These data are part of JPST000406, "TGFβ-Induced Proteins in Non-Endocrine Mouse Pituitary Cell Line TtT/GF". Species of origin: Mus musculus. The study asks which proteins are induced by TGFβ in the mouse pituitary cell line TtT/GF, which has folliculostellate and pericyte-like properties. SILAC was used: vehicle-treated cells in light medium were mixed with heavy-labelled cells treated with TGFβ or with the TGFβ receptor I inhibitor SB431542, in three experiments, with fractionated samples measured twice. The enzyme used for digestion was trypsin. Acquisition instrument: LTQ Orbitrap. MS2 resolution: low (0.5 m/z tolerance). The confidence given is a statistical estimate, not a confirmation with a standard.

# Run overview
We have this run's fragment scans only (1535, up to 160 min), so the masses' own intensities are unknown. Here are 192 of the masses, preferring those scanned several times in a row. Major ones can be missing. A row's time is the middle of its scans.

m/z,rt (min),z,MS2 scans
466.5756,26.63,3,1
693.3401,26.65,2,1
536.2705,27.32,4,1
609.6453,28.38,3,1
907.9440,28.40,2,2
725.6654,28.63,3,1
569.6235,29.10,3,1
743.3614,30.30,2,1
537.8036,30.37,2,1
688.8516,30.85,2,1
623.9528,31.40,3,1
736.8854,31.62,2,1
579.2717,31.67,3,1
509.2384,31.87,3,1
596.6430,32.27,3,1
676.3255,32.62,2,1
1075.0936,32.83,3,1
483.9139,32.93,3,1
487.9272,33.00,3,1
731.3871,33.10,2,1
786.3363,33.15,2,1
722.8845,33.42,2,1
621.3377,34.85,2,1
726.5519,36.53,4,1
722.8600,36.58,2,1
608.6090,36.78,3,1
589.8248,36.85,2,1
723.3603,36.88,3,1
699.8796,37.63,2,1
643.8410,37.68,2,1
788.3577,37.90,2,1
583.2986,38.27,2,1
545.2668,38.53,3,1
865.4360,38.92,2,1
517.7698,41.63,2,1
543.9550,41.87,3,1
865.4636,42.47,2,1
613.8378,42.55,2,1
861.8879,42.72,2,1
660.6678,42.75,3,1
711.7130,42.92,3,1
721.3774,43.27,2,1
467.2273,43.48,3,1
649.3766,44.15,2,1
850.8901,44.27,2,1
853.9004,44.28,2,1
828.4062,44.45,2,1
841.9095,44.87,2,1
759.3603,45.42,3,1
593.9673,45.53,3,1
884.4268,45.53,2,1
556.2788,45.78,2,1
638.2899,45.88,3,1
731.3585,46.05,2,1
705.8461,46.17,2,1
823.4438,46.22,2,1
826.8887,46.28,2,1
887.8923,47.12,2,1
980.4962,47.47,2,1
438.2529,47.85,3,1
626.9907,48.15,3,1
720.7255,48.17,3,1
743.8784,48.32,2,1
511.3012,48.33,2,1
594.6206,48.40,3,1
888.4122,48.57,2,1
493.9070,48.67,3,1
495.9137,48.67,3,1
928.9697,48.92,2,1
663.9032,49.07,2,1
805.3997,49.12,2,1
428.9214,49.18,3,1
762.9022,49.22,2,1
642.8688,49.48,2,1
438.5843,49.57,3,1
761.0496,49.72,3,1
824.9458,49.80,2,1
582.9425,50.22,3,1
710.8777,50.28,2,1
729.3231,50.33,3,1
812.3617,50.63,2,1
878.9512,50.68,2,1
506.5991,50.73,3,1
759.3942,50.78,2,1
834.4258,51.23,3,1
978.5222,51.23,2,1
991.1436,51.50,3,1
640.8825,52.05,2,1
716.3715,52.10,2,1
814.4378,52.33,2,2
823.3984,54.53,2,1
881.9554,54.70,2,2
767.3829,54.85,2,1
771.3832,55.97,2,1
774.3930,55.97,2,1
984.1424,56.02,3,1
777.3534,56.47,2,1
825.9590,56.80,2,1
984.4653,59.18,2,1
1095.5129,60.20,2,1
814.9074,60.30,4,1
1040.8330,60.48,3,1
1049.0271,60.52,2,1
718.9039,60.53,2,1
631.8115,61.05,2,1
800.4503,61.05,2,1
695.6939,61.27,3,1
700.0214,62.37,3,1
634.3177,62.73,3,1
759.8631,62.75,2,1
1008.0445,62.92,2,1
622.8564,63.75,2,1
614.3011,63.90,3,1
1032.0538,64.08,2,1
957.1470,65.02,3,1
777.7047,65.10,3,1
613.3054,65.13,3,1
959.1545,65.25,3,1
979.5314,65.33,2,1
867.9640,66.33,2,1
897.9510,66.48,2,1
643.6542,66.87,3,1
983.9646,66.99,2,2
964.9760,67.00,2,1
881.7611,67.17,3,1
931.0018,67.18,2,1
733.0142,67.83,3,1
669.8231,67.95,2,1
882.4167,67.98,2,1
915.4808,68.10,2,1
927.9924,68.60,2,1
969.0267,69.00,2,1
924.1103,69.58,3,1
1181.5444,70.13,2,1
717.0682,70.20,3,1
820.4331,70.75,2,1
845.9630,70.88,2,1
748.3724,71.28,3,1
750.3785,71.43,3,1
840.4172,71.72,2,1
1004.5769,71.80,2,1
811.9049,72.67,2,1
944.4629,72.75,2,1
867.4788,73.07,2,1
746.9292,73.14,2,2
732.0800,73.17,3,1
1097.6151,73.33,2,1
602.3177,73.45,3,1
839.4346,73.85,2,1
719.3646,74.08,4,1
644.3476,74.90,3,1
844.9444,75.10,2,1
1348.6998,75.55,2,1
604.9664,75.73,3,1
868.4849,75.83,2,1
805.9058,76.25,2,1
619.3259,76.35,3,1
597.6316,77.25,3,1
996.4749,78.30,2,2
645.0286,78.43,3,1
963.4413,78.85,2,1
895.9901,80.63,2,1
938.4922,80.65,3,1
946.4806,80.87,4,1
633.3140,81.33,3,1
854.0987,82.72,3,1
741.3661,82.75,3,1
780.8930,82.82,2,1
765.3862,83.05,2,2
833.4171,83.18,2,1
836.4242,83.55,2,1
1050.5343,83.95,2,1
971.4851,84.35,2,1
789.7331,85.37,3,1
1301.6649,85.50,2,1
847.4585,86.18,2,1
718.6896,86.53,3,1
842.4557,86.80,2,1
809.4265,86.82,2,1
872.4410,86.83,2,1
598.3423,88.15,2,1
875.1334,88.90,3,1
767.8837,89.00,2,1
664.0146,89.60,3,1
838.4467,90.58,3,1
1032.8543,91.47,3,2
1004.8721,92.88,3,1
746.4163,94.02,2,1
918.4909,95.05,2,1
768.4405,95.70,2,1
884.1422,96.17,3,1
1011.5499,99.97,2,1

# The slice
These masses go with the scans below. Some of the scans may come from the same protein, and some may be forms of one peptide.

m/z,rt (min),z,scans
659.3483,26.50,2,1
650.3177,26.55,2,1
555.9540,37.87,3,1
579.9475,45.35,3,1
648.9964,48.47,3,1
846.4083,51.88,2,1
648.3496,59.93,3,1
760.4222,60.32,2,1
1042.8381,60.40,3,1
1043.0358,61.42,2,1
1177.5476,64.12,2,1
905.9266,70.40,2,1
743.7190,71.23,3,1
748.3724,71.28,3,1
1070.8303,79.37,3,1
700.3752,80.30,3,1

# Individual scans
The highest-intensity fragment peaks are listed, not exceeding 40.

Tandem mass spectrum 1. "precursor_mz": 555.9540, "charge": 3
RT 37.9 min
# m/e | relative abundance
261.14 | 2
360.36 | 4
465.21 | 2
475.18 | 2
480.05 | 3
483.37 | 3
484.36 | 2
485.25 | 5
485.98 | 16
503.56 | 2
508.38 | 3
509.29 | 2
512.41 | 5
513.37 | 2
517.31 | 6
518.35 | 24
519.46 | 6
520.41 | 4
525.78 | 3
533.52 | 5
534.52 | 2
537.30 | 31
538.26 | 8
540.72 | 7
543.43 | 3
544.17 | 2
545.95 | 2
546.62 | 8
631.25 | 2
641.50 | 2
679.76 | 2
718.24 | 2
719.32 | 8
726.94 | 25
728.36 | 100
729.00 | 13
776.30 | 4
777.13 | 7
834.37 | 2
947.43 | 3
Peak assignments: 834.37 [y8], 631.25 [y12^2], 679.76 [y13^2], 728.36 [y14^2], 485.98 [y14^3], 485.25 [y5-H2O]
Candidate: LPPPQGELDSEAAHAK(+6.02)
Posterior probability: 99%
Could also be: none in contention
From: Coiled-coil domain-containing protein 86 (Ccdc86, Q9JJ89)

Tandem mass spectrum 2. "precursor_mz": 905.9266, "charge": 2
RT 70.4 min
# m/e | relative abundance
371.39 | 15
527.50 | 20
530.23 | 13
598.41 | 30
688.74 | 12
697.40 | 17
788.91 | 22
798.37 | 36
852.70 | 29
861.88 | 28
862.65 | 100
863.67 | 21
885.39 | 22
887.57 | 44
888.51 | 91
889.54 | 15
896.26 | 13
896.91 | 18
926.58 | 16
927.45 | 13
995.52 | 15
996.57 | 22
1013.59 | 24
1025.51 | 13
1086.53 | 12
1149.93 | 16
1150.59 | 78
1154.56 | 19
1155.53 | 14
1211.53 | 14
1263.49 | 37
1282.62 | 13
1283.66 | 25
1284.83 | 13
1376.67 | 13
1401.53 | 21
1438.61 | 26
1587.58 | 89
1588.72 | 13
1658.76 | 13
Peak assignments: 885.39 [y7], 1013.59 [y8], 1150.59 [y9], 1263.49 [y10], 1376.67 [y11], 688.74 [y11^2], 788.91 [y13^2], 862.65 [y14^2], 798.37 [b7], 926.58 [b8], 1086.53 [b9], 1401.53 [b11], 1587.58 [b13], 1658.76 [b14], 995.52 [y8-H2O], 530.23 [b5-H2O], 896.91 [prec-H2O^2], 1588.72 [b13+i]
Candidate: SFAELLHQC(+57.02)WEADAK(+6.02)
Posterior probability: 99%
Could also be: none in contention
From: Mitogen-activated protein kinase kinase kinase 20 (Map3k20, Q9ESL4)

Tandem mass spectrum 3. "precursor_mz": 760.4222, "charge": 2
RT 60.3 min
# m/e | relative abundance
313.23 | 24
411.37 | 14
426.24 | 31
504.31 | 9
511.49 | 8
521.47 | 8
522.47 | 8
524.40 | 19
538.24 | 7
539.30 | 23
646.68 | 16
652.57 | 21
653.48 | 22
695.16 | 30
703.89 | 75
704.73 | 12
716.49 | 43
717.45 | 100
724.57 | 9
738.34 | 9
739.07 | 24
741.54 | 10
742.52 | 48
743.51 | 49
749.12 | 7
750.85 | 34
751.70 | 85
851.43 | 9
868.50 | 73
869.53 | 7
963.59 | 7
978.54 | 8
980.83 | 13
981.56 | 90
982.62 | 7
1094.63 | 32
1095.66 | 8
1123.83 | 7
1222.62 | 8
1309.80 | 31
Peak assignments: 411.37 [y3], 524.40 [y4], 653.48 [y5], 868.50 [y7], 981.56 [y8], 1094.63 [y9], 1222.62 [y10], 1309.80 [y11], 703.89 [y12^2], 426.24 [b4], 539.30 [b5], 652.57 [b6], 851.43 [y7-NH3], 963.59 [y8-H2O], 646.68 [y11-H2O^2], 521.47 [b5-H2O], 978.54 [b9-H2O], 511.49 [a5], 751.70 [prec-H2O^2], 869.53 [y7+i], 982.62 [y8+i], 1095.66 [y9+i]
Candidate: IPSQLLNTELTER(+6.02)
Posterior probability: 99%
Could also be: none in contention
From: Peroxidasin homolog (Pxdn, Q3UQ28)

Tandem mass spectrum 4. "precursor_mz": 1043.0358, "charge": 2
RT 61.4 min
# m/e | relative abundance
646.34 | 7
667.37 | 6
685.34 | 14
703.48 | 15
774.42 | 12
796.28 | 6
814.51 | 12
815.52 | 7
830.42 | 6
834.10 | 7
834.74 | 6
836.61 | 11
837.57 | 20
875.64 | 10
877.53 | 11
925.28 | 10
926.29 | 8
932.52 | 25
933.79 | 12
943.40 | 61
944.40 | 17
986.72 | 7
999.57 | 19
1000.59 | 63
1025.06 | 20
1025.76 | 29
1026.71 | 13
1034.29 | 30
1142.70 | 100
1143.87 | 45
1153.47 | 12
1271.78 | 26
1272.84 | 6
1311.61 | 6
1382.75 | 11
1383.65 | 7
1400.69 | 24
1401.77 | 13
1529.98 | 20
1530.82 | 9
Peak assignments: 646.34 [y6], 703.48 [y7], 774.42 [y8], 875.64 [y9], 932.52 [y10], 1142.70 [y12], 1271.78 [y13], 1400.69 [y14], 1529.98 [y15], 834.10 [y16^2], 877.53 [y17^2], 986.72 [y19^2], 685.34 [b6], 814.51 [b7], 943.40 [b8], 1153.47 [b10], 1311.61 [b12], 667.37 [b6-H2O], 796.28 [b7-H2O], 925.28 [b8-H2O], 1382.75 [b13 or y14-H2O], 1034.29 [prec-H2O^2], 815.52 [b7+i], 944.40 [b8+i], 1143.87 [y12+i], 1272.84 [y13+i], 1401.77 [y14+i], 1530.82 [y15+i]
Candidate: ISMSHEEEPLGTAGPLALAR(+6.02)
Posterior probability: 99%
Could also be: none in contention
From: Mannose-1-phosphate guanylyltransferase catalytic subunit beta (Gmppb, Q8BTZ7)

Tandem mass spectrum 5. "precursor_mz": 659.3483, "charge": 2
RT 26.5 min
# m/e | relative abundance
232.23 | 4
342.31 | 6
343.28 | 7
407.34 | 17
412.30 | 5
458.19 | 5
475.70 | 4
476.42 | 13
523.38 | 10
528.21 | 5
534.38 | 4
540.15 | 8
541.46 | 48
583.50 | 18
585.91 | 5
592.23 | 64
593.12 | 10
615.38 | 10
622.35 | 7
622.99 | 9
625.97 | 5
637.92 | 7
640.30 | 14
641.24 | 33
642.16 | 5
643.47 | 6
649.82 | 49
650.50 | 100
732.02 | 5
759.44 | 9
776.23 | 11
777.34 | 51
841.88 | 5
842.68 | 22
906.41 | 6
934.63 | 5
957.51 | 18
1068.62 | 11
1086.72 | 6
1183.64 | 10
Peak assignments: 412.30 [y3], 541.46 [y4], 842.68 [y6], 957.51 [y7], 1086.72 [y8], 1183.64 [y9], 592.23 [y9^2], 476.42 [b4], 777.34 [b6], 906.41 [b7], 1068.62 [b8], 523.38 [y4-H2O], 343.28 [b3-H2O], 458.19 [b4-H2O], 759.44 [b6-H2O], 583.50 [b9^2 or y9-H2O^2], 650.50 [prec-H2O^2]
Candidate: K(+6.02)PEDWDER(+6.02)PK(+6.02)
Posterior probability: 99%
Could also be: none in contention
From: Calnexin (Canx, P35564)

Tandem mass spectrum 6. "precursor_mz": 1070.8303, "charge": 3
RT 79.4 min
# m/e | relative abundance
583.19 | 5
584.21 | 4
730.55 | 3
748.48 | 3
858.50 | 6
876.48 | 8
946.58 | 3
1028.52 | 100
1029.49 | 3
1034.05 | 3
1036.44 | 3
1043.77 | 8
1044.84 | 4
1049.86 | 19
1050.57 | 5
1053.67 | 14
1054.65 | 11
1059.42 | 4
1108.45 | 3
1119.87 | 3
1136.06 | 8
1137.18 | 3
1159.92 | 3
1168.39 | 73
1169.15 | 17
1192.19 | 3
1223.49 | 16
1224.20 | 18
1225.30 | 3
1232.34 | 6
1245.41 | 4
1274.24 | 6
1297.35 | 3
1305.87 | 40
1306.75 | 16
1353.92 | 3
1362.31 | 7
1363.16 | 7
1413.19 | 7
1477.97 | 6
Peak assignments: 1108.45 [y9], 1245.41 [y10], 1119.87 [y20^2], 1168.39 [y21^2], 1232.34 [y22^2], 1305.87 [y23^2], 1362.31 [y24^2], 748.48 [b6], 876.48 [b7], 583.19 [b5-H2O], 858.50 [b7-H2O], 1223.49 [y22-H2O^2 or y22-NH3^2]
Candidate: C(+57.02)PETLFQPSFIGMESAGIHETTYNSIM(+15.99)K(+6.02)
Posterior probability: 60%
Could also be: C(+57.02)PETLFQPSFIGM(+15.99)ESAGIHETTYNSIMK(+6.02) 25%; other 15%
From: Actin, aortic smooth muscle (Acta2, P62737) (or a close relative)

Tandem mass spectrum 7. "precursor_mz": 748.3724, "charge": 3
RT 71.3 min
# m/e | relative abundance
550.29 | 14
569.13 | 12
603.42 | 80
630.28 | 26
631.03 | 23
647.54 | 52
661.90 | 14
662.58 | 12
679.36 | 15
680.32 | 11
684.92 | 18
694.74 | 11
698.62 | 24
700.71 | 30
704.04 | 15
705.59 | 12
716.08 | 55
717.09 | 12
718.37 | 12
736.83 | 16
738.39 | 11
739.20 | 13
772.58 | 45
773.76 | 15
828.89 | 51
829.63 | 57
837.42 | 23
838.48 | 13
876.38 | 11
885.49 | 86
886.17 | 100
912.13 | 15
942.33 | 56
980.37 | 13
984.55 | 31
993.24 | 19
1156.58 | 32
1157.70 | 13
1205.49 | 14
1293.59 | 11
Peak assignments: 679.36 [y5], 837.42 [y7], 984.55 [y8], 1156.58 [y10], 1293.59 [y11], 647.54 [y11^2], 716.08 [y12^2], 772.58 [y13^2], 828.89 [y14^2], 885.49 [y15^2], 942.33 [y16^2], 700.71 [y18^3], 630.28 [b12^2], 704.04 [b13^2], 912.13 [b17^2], 738.39 [b14-H2O^2], 550.29 [y4 or y9^2], 838.48 [y7+i], 1157.70 [y10+i]
Candidate: SGDTLLLLHHGDFSAEEVFR
Posterior probability: 99%
Could also be: none in contention
From: Transmembrane protein 43 (Tmem43, Q9DBS1)

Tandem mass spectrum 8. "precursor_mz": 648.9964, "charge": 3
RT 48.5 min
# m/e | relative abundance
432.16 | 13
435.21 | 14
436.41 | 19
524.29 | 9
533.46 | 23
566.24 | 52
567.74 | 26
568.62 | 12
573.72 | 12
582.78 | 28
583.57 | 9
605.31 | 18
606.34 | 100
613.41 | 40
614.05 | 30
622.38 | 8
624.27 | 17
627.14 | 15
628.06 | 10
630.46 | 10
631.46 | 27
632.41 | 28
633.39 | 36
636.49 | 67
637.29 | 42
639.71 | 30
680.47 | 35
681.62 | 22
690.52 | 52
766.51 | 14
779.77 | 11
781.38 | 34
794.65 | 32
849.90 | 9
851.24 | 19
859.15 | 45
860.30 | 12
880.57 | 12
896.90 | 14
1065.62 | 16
Peak assignments: 566.24 [y5], 680.47 [y6], 781.38 [y7], 880.57 [y8], 1065.62 [b10], 533.46 [b10^2], 582.78 [b11^2], 633.39 [b12^2], 690.52 [b13^2], 896.90 [b17^2], 631.46 [b6-H2O], 524.29 [b10-H2O^2]
Candidate: VGIEHIGETEVTNPVGC(+57.02)K(+6.02)
Posterior probability: 85%
Could also be: other 15%
From: E3 SUMO-protein ligase RanBP2 (Ranbp2, Q9ERU9)

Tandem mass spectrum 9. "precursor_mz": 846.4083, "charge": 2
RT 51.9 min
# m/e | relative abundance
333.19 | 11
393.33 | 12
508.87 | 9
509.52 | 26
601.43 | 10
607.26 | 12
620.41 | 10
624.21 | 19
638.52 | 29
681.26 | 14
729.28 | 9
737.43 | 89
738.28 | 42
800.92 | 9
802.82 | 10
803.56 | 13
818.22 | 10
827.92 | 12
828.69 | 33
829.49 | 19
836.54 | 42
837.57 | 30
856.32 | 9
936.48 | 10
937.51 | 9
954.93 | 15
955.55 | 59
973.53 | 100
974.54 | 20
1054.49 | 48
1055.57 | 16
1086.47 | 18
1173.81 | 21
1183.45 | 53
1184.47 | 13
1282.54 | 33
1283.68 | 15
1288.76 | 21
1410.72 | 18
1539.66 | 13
Peak assignments: 509.52 [y4], 638.52 [y5], 737.43 [y6], 836.54 [y7], 973.53 [y8], 1086.47 [y9], 1173.81 [y10], 1288.76 [y11], 818.22 [y13^2], 856.32 [b7], 955.55 [b8], 1054.49 [b9], 1183.45 [b10], 1282.54 [b11], 1410.72 [b12], 1539.66 [b13], 393.33 [y3-NH3], 620.41 [y5-H2O], 738.28 [y6+i], 974.54 [y8+i], 1055.57 [b9+i], 1184.47 [b10+i], 1283.68 [b11+i]
Candidate: GC(+57.02)WDSIHVVEVQEK(+6.02)
Posterior probability: 99%
Could also be: none in contention
From: Isoform 2 of F-actin-capping protein subunit beta (Capzb, P47757-2) (or a close relative)

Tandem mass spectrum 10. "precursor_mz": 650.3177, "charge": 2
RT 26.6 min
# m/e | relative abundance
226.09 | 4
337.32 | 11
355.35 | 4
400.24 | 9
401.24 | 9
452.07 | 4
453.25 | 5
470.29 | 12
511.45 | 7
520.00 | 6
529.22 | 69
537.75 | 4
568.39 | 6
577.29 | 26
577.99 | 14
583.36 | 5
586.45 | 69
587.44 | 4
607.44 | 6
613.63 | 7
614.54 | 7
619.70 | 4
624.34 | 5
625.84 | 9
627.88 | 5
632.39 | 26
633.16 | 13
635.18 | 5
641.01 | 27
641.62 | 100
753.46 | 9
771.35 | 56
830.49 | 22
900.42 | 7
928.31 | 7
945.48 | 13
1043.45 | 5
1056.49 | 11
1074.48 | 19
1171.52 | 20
Peak assignments: 400.24 [y3], 529.22 [y4], 830.49 [y6], 945.48 [y7], 1074.48 [y8], 537.75 [y8^2], 1171.52 [y9], 586.45 [y9^2], 355.35 [b3], 470.29 [b4], 771.35 [b6], 900.42 [b7], 1056.49 [b8], 511.45 [y4-H2O], 337.32 [b3-H2O], 453.25 [b4-NH3], 753.46 [b6-H2O], 577.29 [b9^2 or y9-H2O^2], 641.62 [prec-H2O^2]
Candidate: KPEDWDERPK
Posterior probability: 99%
Could also be: none in contention
From: Calnexin (Canx, P35564)

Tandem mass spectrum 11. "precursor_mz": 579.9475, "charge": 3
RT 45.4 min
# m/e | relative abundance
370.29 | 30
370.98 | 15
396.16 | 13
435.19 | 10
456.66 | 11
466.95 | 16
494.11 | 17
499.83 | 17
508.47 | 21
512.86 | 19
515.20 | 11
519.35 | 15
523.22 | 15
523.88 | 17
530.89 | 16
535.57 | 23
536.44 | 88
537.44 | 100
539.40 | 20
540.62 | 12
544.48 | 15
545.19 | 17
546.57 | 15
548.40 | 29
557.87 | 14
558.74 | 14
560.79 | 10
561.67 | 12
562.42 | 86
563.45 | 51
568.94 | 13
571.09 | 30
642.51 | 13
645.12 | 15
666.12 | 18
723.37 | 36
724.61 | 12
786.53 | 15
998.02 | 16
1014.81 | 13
Peak assignments: no ion series assigned
Candidate: unidentified

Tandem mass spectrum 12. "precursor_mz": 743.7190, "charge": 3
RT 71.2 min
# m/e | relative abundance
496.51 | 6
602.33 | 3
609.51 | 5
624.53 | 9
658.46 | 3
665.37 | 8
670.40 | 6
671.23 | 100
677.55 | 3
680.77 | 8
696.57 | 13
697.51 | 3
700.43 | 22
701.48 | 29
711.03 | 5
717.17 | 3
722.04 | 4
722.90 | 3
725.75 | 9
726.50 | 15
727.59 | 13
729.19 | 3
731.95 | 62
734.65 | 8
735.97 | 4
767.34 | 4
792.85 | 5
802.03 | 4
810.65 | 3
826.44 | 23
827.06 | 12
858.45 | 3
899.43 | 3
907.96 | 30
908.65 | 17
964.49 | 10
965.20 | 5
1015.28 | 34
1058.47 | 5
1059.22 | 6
Peak assignments: 496.51 [y4], 609.51 [y5], 696.57 [y6], 624.53 [y11^2], 826.44 [y14^2], 907.96 [y15^2], 1015.28 [y17^2], 711.03 [b12^2], 964.49 [y16^2 or b8-H2O], 697.51 [y6+i]
Candidate: ISTLYYQLGDHELSLSEVR(+6.02)
Posterior probability: 99%
Could also be: none in contention
From: DnaJ homolog subfamily C member 3 (Dnajc3, Q91YW3)

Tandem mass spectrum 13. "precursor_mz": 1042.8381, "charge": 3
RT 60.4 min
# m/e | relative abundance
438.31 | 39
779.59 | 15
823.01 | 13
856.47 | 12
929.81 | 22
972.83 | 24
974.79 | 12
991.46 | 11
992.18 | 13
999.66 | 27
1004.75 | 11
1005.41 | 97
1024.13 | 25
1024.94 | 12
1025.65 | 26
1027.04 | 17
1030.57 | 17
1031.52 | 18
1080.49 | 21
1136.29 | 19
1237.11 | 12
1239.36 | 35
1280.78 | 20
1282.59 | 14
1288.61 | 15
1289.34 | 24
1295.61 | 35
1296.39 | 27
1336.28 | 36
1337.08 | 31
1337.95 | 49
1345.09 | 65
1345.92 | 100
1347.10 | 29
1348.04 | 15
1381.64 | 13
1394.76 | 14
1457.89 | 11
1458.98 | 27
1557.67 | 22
Peak assignments: 438.31 [y4], 1080.49 [y10], 1557.67 [y15], 823.01 [y16^2], 991.46 [y19^2], 1027.04 [y20^2], 1136.29 [y22^2], 1237.11 [y24^2], 1280.78 [y25^2], 1337.95 [y26^2], 972.83 [y28^3], 1005.41 [y29^3], 856.47 [b8], 1282.59 [b12], 1381.64 [b13], 974.79 [b19^2], 1024.13 [b20^2], 1239.36 [b24^2], 1295.61 [b25^2], 1345.09 [b26^2], 1336.28 [b26-H2O^2], 779.59 [y15^2 or y7], 929.81 [y27^3 or b27^3], 1458.98 [y28^2 or b28^2]
Candidate: IPEINSSDMSAHVTSPSGHVTEAEIVPMGK(+6.02)
Posterior probability: 99%
Could also be: none in contention
From: Filamin-B (Flnb, Q80X90)

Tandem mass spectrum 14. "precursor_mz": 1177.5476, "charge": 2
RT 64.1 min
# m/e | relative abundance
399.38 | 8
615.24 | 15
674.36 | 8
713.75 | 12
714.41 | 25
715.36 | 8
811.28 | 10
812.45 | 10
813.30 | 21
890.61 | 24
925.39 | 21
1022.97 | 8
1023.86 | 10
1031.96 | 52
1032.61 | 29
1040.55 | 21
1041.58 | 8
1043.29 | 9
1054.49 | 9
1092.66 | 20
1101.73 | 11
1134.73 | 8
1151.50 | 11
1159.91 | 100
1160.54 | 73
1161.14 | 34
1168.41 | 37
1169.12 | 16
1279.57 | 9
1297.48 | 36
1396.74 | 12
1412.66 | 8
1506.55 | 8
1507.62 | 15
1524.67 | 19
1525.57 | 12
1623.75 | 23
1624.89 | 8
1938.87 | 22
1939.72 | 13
Peak assignments: 399.38 [y3], 674.36 [y5], 811.28 [y6], 925.39 [y7], 1054.49 [y8], 1297.48 [y10], 1396.74 [y11], 1524.67 [y12], 1623.75 [y13], 890.61 [y15^2], 1031.96 [y17^2], 1101.73 [b18^2], 1151.50 [y9-NH3], 1279.57 [y10-H2O], 1506.55 [y12-H2O], 1507.62 [y12-NH3], 1022.97 [y17-H2O^2], 615.24 [b5-NH3], 714.41 [b6-NH3], 813.30 [b7-NH3], 1040.55 [b9-NH3], 1412.66 [b12-NH3], 1938.87 [b16-NH3], 1092.66 [b18-H2O^2], 812.45 [b7-H2O or y13^2], 715.36 [b6-NH3+i], 1041.58 [b9-NH3+i], 1525.57 [y12+i], 1624.89 [y13+i], 1939.72 [b16-NH3+i]
Candidate: QYPWGVVQVENENHC(+57.02)DFVK(+6.02)
Posterior probability: 99%
Could also be: none in contention
From: Septin-11 (Septin11, Q8C1B7) (or a close relative)

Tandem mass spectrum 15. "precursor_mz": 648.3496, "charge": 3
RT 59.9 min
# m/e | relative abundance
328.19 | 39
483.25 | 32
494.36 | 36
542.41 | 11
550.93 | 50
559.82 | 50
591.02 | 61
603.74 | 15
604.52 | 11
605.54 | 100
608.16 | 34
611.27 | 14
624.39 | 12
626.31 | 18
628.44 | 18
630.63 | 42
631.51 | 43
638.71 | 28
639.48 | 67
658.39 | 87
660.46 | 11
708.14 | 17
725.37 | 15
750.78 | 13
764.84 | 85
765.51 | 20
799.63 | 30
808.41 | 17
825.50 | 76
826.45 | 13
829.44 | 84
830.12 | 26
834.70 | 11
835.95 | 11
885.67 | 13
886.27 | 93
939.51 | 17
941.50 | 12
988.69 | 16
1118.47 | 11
Peak assignments: 328.19 [y2], 825.50 [y7], 494.36 [y8^2], 550.93 [y9^2], 608.16 [y10^2], 708.14 [y12^2], 764.84 [y13^2], 829.44 [y14^2], 886.27 [y15^2], 591.02 [y15^3], 628.44 [b6], 559.82 [b10^2], 750.78 [b14^2], 799.63 [b15-H2O^2], 611.27 [b6-NH3 or y5-H2O], 808.41 [b15^2 or y7-NH3], 826.45 [y7+i]
Candidate: ATLENVTNLR(+6.02)PVGEDFR(+6.02)
Posterior probability: 99%
Could also be: none in contention
From: CXXC motif containing zinc binding protein (Czib, Q8BHG2)

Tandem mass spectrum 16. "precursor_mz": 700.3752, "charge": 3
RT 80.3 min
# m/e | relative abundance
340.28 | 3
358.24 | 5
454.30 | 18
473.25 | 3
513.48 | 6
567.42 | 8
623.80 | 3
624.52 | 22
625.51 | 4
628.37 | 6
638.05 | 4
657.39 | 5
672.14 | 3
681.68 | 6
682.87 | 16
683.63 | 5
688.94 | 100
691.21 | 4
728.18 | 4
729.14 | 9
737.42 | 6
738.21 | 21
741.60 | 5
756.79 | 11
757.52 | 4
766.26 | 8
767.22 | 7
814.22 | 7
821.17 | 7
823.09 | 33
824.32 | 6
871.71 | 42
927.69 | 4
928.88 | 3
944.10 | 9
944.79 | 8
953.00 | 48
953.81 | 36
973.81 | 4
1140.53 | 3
Peak assignments: 513.48 [y4], 741.60 [y6], 927.69 [y8], 756.79 [y14^2], 821.17 [y15^2], 871.71 [y16^2], 953.00 [y17^2], 358.24 [b3], 944.10 [y17-H2O^2], 340.28 [b3-H2O], 928.88 [y8+i]
Candidate: GHYTEGAELVDSVLDVVR(+6.02)K(+6.02)
Posterior probability: 99%
Could also be: none in contention
From: Tubulin beta-4B chain (Tubb4b, P68372) (or a close relative)

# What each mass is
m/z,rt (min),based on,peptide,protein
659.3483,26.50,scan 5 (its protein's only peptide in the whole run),K(+6.02)PEDWDER(+6.02)PK(+6.02),Canx (rests on one peptide)
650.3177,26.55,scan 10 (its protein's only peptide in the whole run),KPEDWDERPK,Canx (rests on one peptide)
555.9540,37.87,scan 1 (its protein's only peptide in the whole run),LPPPQGELDSEAAHAK(+6.02),Ccdc86 (rests on one peptide)
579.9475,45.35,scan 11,unlabelled,-
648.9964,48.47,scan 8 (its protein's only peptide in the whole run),VGIEHIGETEVTNPVGC(+57.02)K(+6.02),Ranbp2 (rests on one peptide)
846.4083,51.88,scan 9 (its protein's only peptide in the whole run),GC(+57.02)WDSIHVVEVQEK(+6.02),Capzb (or a close relative) (rests on one peptide)
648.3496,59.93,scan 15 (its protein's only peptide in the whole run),ATLENVTNLR(+6.02)PVGEDFR(+6.02),Czib (rests on one peptide)
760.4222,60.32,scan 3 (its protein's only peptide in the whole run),IPSQLLNTELTER(+6.02),Pxdn (rests on one peptide)
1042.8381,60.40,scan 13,IPEINSSDMSAHVTSPSGHVTEAEIVPMGK(+6.02),Flnb
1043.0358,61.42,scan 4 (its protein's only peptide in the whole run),ISMSHEEEPLGTAGPLALAR(+6.02),Gmppb (rests on one peptide)
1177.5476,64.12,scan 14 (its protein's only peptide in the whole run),QYPWGVVQVENENHC(+57.02)DFVK(+6.02),Septin11 (or a close relative) (rests on one peptide)
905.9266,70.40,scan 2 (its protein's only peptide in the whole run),SFAELLHQC(+57.02)WEADAK(+6.02),Map3k20 (rests on one peptide)
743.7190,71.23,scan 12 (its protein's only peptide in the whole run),ISTLYYQLGDHELSLSEVR(+6.02),Dnajc3 (rests on one peptide)
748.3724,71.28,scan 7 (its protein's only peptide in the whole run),SGDTLLLLHHGDFSAEEVFR,Tmem43 (rests on one peptide)
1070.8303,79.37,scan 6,C(+57.02)PETLFQPSFIGMESAGIHETTYNSIM(+15.99)K(+6.02) (site uncertain),Acta2 (or a close relative)
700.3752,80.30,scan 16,GHYTEGAELVDSVLDVVR(+6.02)K(+6.02),Tubb4b (or a close relative)